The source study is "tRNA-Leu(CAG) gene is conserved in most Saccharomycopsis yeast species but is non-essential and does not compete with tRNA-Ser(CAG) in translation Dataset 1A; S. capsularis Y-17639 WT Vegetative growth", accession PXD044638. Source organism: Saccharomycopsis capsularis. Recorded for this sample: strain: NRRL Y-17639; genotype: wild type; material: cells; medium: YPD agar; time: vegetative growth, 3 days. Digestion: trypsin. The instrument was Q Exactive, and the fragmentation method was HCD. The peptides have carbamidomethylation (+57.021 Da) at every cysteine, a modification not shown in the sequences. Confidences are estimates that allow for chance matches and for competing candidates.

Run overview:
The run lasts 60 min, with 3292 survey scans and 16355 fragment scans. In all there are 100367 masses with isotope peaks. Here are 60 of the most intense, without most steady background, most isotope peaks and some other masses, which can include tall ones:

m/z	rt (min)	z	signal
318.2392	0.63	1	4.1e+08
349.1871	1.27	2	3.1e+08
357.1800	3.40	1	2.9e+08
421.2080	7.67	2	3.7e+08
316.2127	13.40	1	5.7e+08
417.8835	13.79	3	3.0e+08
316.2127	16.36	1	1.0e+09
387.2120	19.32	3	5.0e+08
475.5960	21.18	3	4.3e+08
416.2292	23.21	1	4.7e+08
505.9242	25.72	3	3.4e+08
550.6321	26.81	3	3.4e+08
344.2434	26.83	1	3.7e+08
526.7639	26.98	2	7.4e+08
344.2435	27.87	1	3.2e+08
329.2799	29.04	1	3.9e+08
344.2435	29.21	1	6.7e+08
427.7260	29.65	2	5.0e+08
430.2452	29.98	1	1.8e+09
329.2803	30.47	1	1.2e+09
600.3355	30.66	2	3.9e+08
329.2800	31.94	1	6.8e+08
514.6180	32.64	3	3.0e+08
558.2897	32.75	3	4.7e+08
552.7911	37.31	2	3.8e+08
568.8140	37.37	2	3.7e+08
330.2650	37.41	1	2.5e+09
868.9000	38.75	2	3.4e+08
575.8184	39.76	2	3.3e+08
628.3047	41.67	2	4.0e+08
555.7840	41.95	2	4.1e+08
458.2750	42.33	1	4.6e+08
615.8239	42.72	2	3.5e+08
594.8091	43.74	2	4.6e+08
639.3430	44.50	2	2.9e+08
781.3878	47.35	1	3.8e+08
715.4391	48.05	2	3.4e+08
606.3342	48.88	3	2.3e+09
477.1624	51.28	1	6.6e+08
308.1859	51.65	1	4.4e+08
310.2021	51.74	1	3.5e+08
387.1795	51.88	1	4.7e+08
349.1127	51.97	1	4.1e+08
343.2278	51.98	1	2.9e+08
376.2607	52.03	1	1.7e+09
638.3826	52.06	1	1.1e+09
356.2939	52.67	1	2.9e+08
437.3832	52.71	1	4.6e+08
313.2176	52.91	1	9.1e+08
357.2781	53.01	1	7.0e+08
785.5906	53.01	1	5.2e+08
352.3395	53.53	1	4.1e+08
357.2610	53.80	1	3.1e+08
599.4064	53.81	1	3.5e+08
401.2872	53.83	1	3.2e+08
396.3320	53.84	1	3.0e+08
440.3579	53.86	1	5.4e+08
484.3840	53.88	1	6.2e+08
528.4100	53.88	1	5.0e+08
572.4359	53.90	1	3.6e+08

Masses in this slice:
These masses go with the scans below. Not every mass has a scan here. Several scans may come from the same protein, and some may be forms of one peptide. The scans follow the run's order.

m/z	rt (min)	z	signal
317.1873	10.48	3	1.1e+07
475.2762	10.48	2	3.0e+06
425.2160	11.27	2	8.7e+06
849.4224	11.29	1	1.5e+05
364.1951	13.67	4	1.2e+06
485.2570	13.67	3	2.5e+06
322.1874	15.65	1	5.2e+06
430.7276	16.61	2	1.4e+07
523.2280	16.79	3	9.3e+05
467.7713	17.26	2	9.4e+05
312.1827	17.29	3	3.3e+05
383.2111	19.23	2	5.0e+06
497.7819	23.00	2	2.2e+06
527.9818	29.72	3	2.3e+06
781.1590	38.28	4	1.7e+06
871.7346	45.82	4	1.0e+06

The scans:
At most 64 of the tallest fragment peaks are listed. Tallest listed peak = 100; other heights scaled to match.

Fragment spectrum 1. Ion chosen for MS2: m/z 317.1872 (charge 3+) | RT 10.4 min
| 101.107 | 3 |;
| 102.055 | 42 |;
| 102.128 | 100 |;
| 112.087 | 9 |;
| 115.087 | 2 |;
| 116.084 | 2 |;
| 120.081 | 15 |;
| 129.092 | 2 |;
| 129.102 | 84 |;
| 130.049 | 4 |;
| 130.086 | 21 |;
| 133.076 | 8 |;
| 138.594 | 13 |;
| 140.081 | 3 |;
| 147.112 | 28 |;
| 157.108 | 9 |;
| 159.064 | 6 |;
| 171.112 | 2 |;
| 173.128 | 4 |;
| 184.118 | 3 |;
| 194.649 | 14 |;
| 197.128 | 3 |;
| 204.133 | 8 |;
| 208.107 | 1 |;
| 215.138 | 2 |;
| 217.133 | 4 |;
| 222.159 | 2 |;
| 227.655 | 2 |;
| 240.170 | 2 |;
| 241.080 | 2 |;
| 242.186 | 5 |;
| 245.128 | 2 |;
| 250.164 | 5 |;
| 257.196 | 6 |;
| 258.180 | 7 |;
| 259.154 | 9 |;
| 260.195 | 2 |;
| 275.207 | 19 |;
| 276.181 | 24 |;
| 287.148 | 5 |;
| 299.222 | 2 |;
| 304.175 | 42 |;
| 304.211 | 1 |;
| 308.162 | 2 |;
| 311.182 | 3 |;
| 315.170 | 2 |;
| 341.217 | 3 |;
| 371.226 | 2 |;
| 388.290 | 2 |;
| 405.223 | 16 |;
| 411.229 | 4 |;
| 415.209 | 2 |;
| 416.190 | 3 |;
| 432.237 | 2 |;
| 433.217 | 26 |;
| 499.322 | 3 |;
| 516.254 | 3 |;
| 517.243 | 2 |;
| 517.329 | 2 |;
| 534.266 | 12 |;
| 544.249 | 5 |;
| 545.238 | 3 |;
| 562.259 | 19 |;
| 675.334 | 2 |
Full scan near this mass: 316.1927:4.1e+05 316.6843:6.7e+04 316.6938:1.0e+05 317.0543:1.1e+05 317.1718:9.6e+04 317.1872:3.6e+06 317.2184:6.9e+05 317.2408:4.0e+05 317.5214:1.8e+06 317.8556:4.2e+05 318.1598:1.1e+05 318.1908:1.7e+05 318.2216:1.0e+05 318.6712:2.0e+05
Annotated peaks: y1 +K 147.112 | y2 +K 275.207 | y3 +I 388.290 | y3^2 194.649 | y4 +E 517.329 | b2 +RF 304.175 | b3 +E 433.217 | b4 +E 562.259 | y1-H2O 129.102 | y1-NH3 130.086 | y2-H2O 257.196 | y2-NH3 258.180 | y4-H2O 499.322 | y4-H2O^2 250.164 | b2-NH3 287.148 | b3-H2O 415.209 | b3-NH3 416.190 | b3-H2O^2 208.107 | b4-H2O 544.249 | b4-NH3 545.238 | a2 276.181 | a3 405.223 | a4 534.266 | parent-H2O^3 311.182 | internal IK 242.186 | internal EIK 371.226 | K immonium 101.107 | E immonium 102.055 | R-NH3 immonium 112.087 | F immonium 120.081
Candidate sequences:
* RFEEIKK [confident]
Protein: Translation elongation factor 1-alpha (A9QGY8, Saccharomycopsis capsularis)

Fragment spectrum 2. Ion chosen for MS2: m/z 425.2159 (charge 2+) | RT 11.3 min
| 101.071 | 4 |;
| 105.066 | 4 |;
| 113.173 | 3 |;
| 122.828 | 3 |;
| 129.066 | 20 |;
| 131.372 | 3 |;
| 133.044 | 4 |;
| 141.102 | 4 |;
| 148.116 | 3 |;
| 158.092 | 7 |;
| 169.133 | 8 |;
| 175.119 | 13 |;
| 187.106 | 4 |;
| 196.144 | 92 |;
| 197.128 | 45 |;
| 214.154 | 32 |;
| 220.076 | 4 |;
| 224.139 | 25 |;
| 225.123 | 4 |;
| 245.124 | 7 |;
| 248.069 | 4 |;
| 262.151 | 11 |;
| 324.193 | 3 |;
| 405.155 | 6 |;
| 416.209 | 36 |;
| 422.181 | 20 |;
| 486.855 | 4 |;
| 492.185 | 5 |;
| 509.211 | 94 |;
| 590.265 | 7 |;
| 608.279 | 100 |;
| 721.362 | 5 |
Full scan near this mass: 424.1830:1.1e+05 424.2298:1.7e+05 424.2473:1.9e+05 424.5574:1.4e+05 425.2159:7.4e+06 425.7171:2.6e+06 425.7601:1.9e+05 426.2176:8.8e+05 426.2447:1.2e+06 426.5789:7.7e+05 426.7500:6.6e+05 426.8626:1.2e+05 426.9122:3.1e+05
Annotated peaks: y1 +R 175.119 | y2 +S 262.151 | y3 +C 422.181 | y4 +S 509.211 | y5 +V 608.279 | y6 +I 721.362 | y1-NH3 158.092 | y2-NH3 245.124 | y3-NH3 405.155 | y4-NH3 492.185 | y5-H2O 590.265 | b2-H2O 224.139 | b2-NH3 225.123 | b3-NH3 324.193 | a1 101.071 | a2 214.154 | parent-H2O^2 416.209 | internal VS 187.106 | internal SC-CO 220.076 | internal SC 248.069 | C(cam) immonium 133.044
Candidate sequences:
* QIVSCSR [confident]
Protein: Small ribosomal subunit protein RACK1 (DASC09_035280, A0AAV5QN41, Saccharomycopsis crataegensis)

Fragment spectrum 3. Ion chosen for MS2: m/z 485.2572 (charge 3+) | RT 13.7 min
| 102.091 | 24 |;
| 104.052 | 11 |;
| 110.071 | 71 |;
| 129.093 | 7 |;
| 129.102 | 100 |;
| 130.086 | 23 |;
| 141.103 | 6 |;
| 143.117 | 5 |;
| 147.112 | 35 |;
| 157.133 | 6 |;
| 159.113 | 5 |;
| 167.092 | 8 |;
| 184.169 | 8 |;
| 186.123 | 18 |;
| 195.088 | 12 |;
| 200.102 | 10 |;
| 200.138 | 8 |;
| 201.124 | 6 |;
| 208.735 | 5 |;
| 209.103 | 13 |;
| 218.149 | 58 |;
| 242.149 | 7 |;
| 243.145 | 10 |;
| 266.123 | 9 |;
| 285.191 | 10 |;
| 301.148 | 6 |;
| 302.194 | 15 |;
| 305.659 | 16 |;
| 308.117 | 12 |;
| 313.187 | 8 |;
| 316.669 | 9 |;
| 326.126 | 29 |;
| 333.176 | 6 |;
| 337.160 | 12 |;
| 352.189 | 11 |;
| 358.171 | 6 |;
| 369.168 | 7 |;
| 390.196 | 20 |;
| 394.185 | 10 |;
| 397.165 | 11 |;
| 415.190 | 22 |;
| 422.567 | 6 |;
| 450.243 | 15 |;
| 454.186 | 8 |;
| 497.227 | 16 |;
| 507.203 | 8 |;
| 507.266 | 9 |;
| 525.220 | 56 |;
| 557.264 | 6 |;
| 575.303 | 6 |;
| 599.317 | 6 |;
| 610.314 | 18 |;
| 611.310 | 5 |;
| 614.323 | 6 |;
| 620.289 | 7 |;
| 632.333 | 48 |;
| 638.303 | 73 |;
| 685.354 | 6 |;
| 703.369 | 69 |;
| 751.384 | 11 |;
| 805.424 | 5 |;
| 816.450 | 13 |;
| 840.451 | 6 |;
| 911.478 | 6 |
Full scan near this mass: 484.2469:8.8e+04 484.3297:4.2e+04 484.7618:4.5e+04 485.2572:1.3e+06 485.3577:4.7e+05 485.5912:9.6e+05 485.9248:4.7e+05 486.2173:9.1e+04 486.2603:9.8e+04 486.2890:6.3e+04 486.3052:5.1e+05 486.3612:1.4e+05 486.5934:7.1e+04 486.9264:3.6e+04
Annotated peaks: y1 +K 147.112 | y2 +A 218.149 | y3 +D 333.176 | y3^2 167.092 | y4 +G 390.196 | y7 +GGK 632.333 | y7^2 316.669 | y8 +A 703.369 | y8^2 352.189 | y9 +I 816.450 | y14^3 422.567 | b3 +MGH 326.126 | b4 +A 397.165 | b5 +G 454.186 | b6 +A 525.220 | b7 +I 638.303 | b8 +I 751.384 | y1-H2O 129.102 | y1-NH3 130.086 | y2-H2O 200.138 | y2-NH3 201.124 | y7-H2O 614.323 | y8-H2O 685.354 | b3-H2O 308.117 | b7-H2O 620.289 | a4 369.168 | a6 497.227 | a7 610.314 | internal GK 186.123 | internal GH 195.088 | internal AGA 200.102 | internal HA 209.103 | internal GAI 242.149 | internal GGK 243.145 | internal GHA 266.123 | internal KGD 301.148 | internal AGAI 313.187 | internal HAGA 337.160 | internal GKGD 358.171 | M immonium 104.052 | H immonium 110.071
Candidate sequences:
* MGHAGAIIAGGKGDAK [confident]
Protein: Succinate--CoA ligase [ADP-forming] subunit alpha, mitochondrial (DASC09_052170, A0AAV5QTI8, Saccharomycopsis crataegensis)

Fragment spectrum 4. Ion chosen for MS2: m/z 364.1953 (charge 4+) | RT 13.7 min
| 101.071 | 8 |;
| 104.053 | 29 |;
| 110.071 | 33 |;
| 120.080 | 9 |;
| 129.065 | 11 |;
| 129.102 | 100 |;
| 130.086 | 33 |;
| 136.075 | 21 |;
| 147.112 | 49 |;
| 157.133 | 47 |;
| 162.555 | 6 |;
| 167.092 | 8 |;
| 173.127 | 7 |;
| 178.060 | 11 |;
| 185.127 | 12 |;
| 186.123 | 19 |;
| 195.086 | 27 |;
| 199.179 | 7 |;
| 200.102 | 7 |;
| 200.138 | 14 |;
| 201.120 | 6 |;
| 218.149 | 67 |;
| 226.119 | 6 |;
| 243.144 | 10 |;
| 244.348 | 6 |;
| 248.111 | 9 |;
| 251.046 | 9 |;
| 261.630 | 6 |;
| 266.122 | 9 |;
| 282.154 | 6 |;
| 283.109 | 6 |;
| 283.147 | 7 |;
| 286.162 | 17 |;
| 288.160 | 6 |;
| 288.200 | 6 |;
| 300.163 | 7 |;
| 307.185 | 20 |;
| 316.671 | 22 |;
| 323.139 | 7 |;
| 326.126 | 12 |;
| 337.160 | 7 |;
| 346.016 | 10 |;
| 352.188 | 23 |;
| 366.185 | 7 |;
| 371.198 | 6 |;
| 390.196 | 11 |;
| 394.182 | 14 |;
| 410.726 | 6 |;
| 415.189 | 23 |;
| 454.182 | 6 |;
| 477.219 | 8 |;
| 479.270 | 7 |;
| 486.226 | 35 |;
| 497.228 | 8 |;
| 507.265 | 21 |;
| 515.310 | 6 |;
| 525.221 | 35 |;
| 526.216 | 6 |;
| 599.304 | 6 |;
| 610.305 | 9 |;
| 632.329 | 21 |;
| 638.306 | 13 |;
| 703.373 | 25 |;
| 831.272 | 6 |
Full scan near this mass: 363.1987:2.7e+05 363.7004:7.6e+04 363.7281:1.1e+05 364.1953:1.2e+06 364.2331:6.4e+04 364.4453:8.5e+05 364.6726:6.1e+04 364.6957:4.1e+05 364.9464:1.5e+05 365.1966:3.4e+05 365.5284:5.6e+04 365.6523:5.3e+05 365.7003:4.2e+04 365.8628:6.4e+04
Same neutral mass as scan 3, in a different charge state and at about the same time. The peaks in common include that scan's y1, y2, y3^2, y4, y7, y7^2, y8 and y8^2.
Annotated peaks: y1 +K 147.112 | y2 +A 218.149 | y3^2 +D 167.092 | y4 +G 390.196 | y6^2 +GK 288.160 | y7 +G 632.329 | y7^2 316.671 | y8 +A 703.373 | y8^2 352.188 | b3 +MGH 326.126 | b5 +AG 454.182 | b6 +A 525.221 | b7 +I 638.306 | y1-H2O 129.102 | y1-NH3 130.086 | y2-H2O 200.138 | y2-NH3 201.120 | a6 497.228 | internal AG-CO 101.071 | internal AG 129.065 | internal AI-CO 157.133 | internal AI 185.127 | internal GK 186.123 | internal GH 195.086 | internal AGA 200.102 | internal GGK 243.144 | internal GHA 266.122 | internal GGKG 300.163 | internal HAGA 337.160 | M immonium 104.053 | H immonium 110.071
Candidate sequences:
* MGHAGAIIAGGKGDAK [confident]
Protein: Succinate--CoA ligase [ADP-forming] subunit alpha, mitochondrial (DASC09_052170, A0AAV5QTI8, Saccharomycopsis crataegensis)

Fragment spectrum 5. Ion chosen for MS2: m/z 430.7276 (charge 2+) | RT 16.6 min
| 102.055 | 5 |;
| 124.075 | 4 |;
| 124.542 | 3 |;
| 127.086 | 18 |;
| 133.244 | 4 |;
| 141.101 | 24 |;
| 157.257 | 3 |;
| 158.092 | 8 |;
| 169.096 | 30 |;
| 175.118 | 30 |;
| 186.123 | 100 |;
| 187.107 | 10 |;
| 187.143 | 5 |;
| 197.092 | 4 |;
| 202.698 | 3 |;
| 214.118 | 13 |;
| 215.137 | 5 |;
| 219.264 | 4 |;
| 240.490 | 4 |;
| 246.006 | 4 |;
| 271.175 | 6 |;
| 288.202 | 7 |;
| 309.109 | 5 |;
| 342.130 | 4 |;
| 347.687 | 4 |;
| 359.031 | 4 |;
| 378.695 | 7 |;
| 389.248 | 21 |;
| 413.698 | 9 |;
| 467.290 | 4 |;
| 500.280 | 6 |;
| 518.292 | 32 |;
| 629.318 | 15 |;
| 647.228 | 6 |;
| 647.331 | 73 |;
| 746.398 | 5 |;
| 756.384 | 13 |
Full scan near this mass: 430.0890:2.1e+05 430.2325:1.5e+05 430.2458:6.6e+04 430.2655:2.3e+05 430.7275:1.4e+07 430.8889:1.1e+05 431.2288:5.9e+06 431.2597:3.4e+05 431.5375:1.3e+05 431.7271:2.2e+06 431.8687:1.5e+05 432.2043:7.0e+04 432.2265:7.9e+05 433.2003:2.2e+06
Annotated peaks: y1 +R 175.118 | y2 +L 288.202 | y3 +T 389.248 | y4 +E 518.292 | y5 +E 647.331 | y6 +V 746.398 | b2 +NV 214.118 | y1-NH3 158.092 | y2-NH3 271.175 | y4-H2O 500.280 | y5-H2O 629.318 | b2-NH3 197.092 | a2 186.123 | internal TL-CO 187.143 | internal TL 215.137 | E immonium 102.055
Candidate sequences:
* NVEETLR [confident]
Protein: thioredoxin-dependent peroxiredoxin (DASC09_050550, A0AAV5QU28, Saccharomycopsis crataegensis)

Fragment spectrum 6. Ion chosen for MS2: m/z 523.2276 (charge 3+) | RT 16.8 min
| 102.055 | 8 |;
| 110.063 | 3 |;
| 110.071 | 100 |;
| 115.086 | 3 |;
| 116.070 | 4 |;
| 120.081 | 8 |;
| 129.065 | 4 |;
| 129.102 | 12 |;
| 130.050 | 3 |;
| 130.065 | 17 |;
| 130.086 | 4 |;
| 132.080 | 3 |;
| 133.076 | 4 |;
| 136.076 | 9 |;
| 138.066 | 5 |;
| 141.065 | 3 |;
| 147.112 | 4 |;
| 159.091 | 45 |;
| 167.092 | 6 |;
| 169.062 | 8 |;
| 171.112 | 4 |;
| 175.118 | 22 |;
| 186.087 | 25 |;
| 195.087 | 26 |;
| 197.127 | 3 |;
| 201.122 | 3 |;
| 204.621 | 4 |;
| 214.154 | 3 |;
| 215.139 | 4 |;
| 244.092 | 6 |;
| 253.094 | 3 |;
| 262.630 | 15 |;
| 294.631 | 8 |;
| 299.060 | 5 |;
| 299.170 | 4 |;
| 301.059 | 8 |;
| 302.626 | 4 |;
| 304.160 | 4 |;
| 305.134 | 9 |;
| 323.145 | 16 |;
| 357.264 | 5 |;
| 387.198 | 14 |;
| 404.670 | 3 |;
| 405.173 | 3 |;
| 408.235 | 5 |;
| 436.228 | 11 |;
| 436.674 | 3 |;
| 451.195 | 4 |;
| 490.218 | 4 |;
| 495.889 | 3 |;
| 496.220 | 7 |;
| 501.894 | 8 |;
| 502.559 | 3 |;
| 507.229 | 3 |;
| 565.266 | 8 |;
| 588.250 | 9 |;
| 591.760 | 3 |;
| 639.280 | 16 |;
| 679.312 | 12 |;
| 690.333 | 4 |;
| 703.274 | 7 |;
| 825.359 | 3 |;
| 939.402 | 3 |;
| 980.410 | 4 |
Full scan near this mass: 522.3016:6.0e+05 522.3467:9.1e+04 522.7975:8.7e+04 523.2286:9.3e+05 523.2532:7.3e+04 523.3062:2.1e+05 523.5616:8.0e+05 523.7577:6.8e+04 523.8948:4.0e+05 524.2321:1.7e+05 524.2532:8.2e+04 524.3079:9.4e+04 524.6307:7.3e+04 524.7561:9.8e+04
Annotated peaks: y1 +R 175.118 | y2 +E 304.160 | y3 +M[Oxidation] 451.195 | y4 +H 588.250 | y4^2 294.631 | y5 +D 703.274 | b2 +HG 195.087 | b3 +Q 323.145 | b4 +I 436.228 | b5 +E 565.266 | b6 +N 679.312 | b8 +WD 980.410 | y3-CH4SO 387.198 | y4-CH4SO^2 262.630 | y5-CH4SO 639.280 | y6-CH4SO 825.359 | y6-NH3^2 436.674 | y7-CH4SO 939.402 | b3-H2O 305.134 | a2 167.092 | a4 408.235 | parent-CH4SO^3 501.894 | internal GQ 186.087 | internal EN 244.092 | internal DH 253.094 | internal GQI 299.170 | E immonium 102.055 | H immonium 110.071 | W immonium 159.091
Candidate sequences:
* HGQIENWDHM[Oxidation]ER [confident]
Protein: Actin-related protein 3 (DASC09_028270, A0AAV5QL51, Saccharomycopsis crataegensis)

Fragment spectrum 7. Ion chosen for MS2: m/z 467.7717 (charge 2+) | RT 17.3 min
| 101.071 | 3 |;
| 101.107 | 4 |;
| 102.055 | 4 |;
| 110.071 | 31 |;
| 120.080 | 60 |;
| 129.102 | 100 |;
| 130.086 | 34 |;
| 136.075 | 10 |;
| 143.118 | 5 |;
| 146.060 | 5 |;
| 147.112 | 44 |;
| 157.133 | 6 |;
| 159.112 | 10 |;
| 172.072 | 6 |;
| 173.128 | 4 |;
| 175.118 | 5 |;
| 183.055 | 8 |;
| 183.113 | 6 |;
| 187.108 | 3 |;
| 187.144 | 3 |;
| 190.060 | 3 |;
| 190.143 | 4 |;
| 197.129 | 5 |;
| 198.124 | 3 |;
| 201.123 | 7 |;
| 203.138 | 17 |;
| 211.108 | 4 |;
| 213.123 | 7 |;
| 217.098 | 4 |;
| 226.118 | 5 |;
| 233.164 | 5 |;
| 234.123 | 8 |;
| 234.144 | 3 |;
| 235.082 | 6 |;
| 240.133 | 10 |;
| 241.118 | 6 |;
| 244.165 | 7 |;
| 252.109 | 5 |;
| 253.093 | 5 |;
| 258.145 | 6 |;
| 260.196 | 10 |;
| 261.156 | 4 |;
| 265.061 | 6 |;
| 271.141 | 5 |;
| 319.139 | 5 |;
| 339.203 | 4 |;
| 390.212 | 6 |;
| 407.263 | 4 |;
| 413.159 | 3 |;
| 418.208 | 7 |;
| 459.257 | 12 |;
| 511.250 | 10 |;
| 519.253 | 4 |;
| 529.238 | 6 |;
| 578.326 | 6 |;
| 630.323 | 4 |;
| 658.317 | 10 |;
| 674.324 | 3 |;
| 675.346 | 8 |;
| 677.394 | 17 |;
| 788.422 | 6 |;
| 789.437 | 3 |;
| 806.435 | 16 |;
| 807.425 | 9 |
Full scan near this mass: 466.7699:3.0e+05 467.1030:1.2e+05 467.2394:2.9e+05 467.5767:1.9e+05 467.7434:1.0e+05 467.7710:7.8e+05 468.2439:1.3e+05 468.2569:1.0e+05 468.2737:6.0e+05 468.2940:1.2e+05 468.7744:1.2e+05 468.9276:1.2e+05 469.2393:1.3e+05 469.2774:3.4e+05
Annotated peaks: y1 +K 147.112 | y2 +I 260.196 | y3 +F 407.263 | y4^2 +N 261.156 | y5 +G 578.326 | y6 +V 677.394 | y6^2 339.203 | y7 +E 806.435 | b2 +KE 258.145 | b6 675.346 | b7 +I 788.422 | y1-H2O 129.102 | y1-NH3 130.086 | b2-H2O 240.133 | b2-NH3 241.118 | b5-NH3 511.250 | b6-NH3 658.317 | a1 101.107 | parent-NH3^2 459.257 | internal GN 172.072 | internal VGN 271.141 | internal GNF 319.139 | internal VGNF 418.208 | E immonium 102.055 | F immonium 120.080
Candidate sequences:
* KEVGNFIK [confident]
Protein: Translation elongation factor 1-alpha (A9QGY8, Saccharomycopsis capsularis)

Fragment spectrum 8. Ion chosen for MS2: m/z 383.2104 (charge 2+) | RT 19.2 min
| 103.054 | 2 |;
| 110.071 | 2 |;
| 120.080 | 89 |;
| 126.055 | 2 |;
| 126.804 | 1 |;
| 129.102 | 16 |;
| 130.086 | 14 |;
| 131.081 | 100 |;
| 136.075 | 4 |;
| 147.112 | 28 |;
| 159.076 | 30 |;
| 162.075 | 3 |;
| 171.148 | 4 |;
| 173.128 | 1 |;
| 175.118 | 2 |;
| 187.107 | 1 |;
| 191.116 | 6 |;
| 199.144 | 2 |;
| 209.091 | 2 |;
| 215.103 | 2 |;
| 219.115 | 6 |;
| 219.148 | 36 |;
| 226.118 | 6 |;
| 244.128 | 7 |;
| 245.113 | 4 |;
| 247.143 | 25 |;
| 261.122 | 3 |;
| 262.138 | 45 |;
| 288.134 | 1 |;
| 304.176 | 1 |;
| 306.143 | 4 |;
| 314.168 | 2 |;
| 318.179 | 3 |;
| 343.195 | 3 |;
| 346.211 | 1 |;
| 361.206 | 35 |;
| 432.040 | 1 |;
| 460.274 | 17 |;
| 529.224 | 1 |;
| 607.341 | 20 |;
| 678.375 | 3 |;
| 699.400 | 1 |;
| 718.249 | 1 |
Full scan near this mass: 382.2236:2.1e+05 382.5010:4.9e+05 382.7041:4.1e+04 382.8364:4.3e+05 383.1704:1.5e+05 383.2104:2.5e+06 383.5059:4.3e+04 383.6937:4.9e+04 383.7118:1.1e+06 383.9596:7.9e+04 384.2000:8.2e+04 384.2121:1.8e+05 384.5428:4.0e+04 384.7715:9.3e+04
Annotated peaks: y1 +K 147.112 | y2 +D 262.138 | y3 +V 361.206 | y4 +V 460.274 | y5 +F 607.341 | y5^2 304.176 | y6 +A 678.375 | b2 +SA 159.076 | b3 +F 306.143 | y1-H2O 129.102 | y1-NH3 130.086 | y2-H2O 244.128 | y2-NH3 245.113 | y3-H2O 343.195 | b3-H2O 288.134 | a2 131.081 | internal VV-CO 171.148 | internal VD-CO 187.107 | internal VV 199.144 | internal VD 215.103 | internal FV-CO 219.148 | internal FV 247.143 | internal VVD 314.168 | internal AFV 318.179 | internal FVV 346.211 | F immonium 120.080
Candidate sequences:
* SAFVVDK [confident]
Protein: Prohibitin (DASC09_060330, A0AAV5QVF0, Saccharomycopsis crataegensis)

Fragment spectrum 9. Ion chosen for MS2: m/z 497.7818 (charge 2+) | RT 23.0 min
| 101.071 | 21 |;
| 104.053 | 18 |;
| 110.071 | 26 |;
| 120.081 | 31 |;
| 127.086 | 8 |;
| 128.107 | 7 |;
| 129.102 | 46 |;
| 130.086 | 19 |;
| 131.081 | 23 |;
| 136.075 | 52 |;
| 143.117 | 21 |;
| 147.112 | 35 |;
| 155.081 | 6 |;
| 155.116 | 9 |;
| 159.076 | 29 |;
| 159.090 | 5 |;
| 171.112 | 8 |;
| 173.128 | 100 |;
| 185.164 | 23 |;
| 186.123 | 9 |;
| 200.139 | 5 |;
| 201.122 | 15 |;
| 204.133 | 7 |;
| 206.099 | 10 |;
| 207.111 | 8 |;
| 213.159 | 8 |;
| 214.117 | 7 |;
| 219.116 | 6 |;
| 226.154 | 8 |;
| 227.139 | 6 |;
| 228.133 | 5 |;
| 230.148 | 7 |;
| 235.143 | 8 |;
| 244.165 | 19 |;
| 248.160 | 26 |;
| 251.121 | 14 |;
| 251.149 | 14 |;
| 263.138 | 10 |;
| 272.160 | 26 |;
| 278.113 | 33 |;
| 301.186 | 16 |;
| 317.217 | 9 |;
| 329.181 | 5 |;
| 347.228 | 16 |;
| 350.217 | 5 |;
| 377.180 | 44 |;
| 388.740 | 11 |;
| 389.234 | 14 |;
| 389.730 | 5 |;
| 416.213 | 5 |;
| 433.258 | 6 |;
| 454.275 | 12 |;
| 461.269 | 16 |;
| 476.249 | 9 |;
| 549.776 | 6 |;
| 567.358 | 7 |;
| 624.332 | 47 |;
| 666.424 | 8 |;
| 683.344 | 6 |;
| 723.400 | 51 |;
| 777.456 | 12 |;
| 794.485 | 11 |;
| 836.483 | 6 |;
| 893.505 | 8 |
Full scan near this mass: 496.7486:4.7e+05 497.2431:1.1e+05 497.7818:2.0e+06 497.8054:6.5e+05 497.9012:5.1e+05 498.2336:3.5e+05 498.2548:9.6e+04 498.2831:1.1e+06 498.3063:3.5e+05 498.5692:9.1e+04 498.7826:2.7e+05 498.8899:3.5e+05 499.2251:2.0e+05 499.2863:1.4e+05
Annotated peaks: y1 +K 147.112 | y2 +T 248.160 | y3 +V 347.228 | y4 +N 461.269 | y5 +Y 624.332 | y6 +V 723.400 | y7 +I 836.483 | y8 +G 893.505 | b2 +TG 159.076 | b3 +I 272.160 | y1-H2O 129.102 | y1-NH3 130.086 | y2-H2O 230.148 | a2 131.081 | a3 244.165 | internal VYN 377.180 | internal VYNV 476.249 | Y immonium 136.075
Candidate sequences:
* TGIVYNVTK [confident]
Protein: Ribosomal 60S subunit protein L21A (DASC09_054560, A0AAV5QUA8, Saccharomycopsis crataegensis)

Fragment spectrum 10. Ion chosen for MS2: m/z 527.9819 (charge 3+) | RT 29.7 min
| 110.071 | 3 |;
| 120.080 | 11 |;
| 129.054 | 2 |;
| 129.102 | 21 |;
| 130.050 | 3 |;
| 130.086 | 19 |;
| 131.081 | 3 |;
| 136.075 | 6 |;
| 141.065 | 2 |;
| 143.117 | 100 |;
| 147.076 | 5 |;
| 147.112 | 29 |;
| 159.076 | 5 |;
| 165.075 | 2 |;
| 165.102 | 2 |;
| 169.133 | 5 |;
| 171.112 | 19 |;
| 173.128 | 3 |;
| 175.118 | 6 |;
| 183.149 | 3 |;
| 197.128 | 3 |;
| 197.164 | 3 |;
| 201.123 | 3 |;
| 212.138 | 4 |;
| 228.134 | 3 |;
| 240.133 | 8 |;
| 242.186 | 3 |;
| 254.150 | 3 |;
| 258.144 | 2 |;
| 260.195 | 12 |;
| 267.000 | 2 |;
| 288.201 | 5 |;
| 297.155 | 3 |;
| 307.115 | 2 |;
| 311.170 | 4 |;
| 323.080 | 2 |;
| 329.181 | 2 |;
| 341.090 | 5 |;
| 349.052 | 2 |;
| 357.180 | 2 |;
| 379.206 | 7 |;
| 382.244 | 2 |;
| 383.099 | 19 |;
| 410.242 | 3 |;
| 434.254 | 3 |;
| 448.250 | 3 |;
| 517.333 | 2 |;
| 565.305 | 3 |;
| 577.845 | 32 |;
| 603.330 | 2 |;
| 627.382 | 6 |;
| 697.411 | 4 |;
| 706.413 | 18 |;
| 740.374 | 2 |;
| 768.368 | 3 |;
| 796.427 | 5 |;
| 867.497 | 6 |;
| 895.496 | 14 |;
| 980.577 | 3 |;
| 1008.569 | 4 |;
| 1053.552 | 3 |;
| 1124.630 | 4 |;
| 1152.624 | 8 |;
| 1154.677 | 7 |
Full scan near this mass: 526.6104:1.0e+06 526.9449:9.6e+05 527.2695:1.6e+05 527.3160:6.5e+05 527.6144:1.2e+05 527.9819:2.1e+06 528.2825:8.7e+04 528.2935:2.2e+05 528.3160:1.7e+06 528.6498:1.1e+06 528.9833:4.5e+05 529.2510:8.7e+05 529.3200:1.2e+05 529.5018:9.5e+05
Annotated peaks: y1 +K 147.112 | y2 +I 260.195 | y5 +TGV 517.333 | y11 1154.677 | y11^2 577.845 | y12^2 +V 627.382 | y14^2 +GT 706.413 | b2 +GI 171.112 | b3 +G 228.134 | b4 +T 329.181 | y1-H2O 129.102 | y1-NH3 130.086 | y2-H2O 242.186 | y14-H2O^2 697.411 | b4-H2O 311.170 | b5-H2O 410.242 | b13-H2O^2 603.330 | a2 143.117 | internal GT-CO 131.081 | internal GT-H2O 141.065 | internal GT 159.076 | internal VP-CO 169.133 | internal TV-CO 173.128 | internal VP 197.128 | internal TV 201.123 | internal GTV-H2O 240.133 | internal PVG 254.150 | internal GTV 258.144
Candidate sequences:
* GIGTVPVGRVETGVIK [probable]
Protein: Translation elongation factor 1-alpha (A9QGY8, Saccharomycopsis capsularis)

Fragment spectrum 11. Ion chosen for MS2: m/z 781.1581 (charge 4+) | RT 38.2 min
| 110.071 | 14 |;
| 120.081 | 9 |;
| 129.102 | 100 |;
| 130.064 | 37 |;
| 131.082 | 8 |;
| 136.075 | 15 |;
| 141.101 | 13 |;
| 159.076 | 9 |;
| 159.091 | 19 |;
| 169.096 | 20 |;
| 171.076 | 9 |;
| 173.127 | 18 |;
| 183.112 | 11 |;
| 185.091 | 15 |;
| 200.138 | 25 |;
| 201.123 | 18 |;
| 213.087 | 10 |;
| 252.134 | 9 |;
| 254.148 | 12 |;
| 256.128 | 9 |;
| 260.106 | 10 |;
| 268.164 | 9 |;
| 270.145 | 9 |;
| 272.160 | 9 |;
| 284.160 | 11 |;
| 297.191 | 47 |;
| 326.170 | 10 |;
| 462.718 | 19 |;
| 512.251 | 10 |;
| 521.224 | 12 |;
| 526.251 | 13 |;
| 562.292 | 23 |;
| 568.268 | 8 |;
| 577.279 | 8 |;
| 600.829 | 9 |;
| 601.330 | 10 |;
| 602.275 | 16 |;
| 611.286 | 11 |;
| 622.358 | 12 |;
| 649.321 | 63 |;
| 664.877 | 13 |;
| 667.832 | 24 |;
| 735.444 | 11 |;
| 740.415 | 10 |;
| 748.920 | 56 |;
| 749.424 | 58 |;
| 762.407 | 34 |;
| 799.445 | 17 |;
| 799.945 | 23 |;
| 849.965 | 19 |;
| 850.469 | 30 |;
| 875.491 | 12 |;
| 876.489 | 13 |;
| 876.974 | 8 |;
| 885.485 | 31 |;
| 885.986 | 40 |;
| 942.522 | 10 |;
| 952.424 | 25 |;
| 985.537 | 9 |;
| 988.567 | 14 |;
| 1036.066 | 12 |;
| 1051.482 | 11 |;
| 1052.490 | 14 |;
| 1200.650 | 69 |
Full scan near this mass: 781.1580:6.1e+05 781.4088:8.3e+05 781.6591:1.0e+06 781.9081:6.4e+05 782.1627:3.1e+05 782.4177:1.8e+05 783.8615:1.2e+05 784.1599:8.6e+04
Annotated peaks: y4^3 169.096 | y5 +G 562.292 | y6 +S 649.321 | y7 +L 762.407 | y8 +L 875.491 | y9 +L 988.567 | y11 +PD 1200.650 | y11^2 600.829 | y12^2 +K 664.877 | y14^2 +PA 748.920 | y15^2 +T 799.445 | y16^2 +T 849.965 | y17^2 +A 885.485 | y19^2 +SL 985.537 | y20^2 +T 1036.066 | b2 +GT 159.076 | b3 +L 272.160 | b9 952.424 | b10 +V 1051.482 | b10^2 526.251 | y1-H2O 129.102 | y14-NH3^2 740.415 | y17-H2O^2 876.489 | y17-NH3^2 876.974 | b3-H2O 254.148 | b12-H2O^2 611.286 | b13-H2O^2 667.832 | a2 131.082 | internal VT-CO 173.127 | internal VT-H2O 183.112 | internal PD-CO 185.091 | internal AK 200.138 | internal VT 201.123 | internal PD 213.087 | internal TPA-H2O 252.134 | internal TPA 270.145 | internal PAK 297.191 | internal PDL 326.170 | H immonium 110.071 | W immonium 159.091 | y11^2+i 601.330 | y14^2+i 749.424 | y15^2+i 799.945 | y16^2+i 850.469 | y17^2+i 885.986 | b10+i 1052.490
Candidate sequences:
* GTLEGHNGWVTSLATTPAKPDLLLSGSRDK [confident]
Protein: Small ribosomal subunit protein RACK1 (DASC09_035280, A0AAV5QN41, Saccharomycopsis crataegensis)

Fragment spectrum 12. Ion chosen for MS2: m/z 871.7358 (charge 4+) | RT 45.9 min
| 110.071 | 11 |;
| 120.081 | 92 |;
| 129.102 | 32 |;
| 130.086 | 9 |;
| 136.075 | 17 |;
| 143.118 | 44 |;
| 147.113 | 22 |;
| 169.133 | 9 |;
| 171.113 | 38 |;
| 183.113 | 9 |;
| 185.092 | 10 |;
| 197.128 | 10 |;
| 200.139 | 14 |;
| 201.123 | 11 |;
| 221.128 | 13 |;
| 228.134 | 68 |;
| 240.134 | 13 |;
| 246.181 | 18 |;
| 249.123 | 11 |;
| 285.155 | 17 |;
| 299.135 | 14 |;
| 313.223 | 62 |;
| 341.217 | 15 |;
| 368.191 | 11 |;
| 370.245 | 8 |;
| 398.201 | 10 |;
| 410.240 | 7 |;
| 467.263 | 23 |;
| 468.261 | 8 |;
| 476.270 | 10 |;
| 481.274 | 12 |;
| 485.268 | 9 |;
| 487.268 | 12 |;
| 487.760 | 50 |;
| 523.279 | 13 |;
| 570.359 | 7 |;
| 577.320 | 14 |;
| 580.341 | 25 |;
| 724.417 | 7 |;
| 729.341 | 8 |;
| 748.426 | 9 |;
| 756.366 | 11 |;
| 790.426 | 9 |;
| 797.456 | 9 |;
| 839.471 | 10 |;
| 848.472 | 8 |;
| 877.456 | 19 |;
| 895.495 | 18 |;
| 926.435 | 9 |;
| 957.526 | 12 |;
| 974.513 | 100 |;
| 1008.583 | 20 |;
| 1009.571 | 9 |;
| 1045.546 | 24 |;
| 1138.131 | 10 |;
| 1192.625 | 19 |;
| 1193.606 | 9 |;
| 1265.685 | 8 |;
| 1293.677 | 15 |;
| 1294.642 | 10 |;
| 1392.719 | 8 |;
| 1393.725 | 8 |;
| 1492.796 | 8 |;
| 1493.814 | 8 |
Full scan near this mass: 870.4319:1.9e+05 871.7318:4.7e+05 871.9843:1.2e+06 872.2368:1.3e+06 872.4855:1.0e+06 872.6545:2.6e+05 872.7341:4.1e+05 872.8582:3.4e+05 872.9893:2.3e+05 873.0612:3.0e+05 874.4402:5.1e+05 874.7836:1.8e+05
Annotated peaks: y1 +K 147.113 | y2 +V 246.181 | y4 +TE 476.270 | y5 +T 577.320 | y7 +NV 790.426 | y8 +S 877.456 | y9 +P 974.513 | y9^2 487.760 | y10 +A 1045.546 | y10^2 523.279 | y11 +F 1192.625 | y12 +T 1293.677 | y13 +V 1392.719 | b2 +IG 171.113 | b3 +G 228.134 | b4 +I 341.217 | y1-H2O 129.102 | y1-NH3 130.086 | b6-H2O 481.274 | b7-H2O 580.341 | b24-NH3^2 1138.131 | a2 143.118 | a3 200.139 | a4 313.223 | internal VP-CO 169.133 | internal TV-H2O 183.113 | internal PS 185.092 | internal VP 197.128 | internal TV 201.123 | internal TF-CO 221.128 | internal TF 249.123 | internal GGIG 285.155 | internal PSN 299.135 | internal IKAG 370.245 | internal PSNV 398.201 | F immonium 120.081 | y13+i 1393.725
Candidate sequences:
* IGGIGTVPVGRVETGVIKAGMVVTFAPSNVTTEVK [probable]
Protein: Translation elongation factor 1-alpha (A9QGY8, Saccharomycopsis capsularis)

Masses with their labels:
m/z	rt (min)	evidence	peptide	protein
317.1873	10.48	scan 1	RFEEIKK	Translation elongation factor 1-alpha (A9QGY8)
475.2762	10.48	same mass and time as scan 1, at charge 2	RFEEIKK	Translation elongation factor 1-alpha (A9QGY8)
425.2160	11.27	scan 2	QIVSCSR	Small ribosomal subunit protein RACK1 (A0AAV5QN41)
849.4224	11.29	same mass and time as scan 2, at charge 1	QIVSCSR	Small ribosomal subunit protein RACK1 (A0AAV5QN41)
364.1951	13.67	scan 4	MGHAGAIIAGGKGDAK	Succinate--CoA ligase [ADP-forming] subunit alpha, mitochondrial (A0AAV5QTI8)
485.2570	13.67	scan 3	MGHAGAIIAGGKGDAK	Succinate--CoA ligase [ADP-forming] subunit alpha, mitochondrial (A0AAV5QTI8)
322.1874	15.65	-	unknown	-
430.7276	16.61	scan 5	NVEETLR	thioredoxin-dependent peroxiredoxin (A0AAV5QU28)
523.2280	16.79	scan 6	HGQIENWDHM[Oxidation]ER	Actin-related protein 3 (A0AAV5QL51)
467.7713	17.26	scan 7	KEVGNFIK	Translation elongation factor 1-alpha (A9QGY8)
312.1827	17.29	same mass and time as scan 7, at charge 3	KEVGNFIK	Translation elongation factor 1-alpha (A9QGY8)
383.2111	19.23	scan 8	SAFVVDK	Prohibitin (A0AAV5QVF0)
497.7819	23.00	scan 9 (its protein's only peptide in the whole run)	TGIVYNVTK	Ribosomal 60S subunit protein L21A (A0AAV5QUA8) (rests on one peptide)
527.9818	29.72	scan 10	GIGTVPVGRVETGVIK	Translation elongation factor 1-alpha (A9QGY8)
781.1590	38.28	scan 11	GTLEGHNGWVTSLATTPAKPDLLLSGSRDK	Small ribosomal subunit protein RACK1 (A0AAV5QN41)
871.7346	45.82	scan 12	IGGIGTVPVGRVETGVIKAGMVVTFAPSNVTTEVK	Translation elongation factor 1-alpha (A9QGY8)

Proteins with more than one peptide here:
- Scans 1, 7, 10 and 12: 4 peptides of Translation elongation factor 1-alpha (A9QGY8, Saccharomycopsis capsularis). These scans cover residues 65-78 and 155-189 of its 325 residues.
- Scans 2 and 11: 2 peptides of Small ribosomal subunit protein RACK1 (DASC09_035280, A0AAV5QN41, Saccharomycopsis crataegensis). These scans cover residues 11-40 and 121-127 of its 313 residues.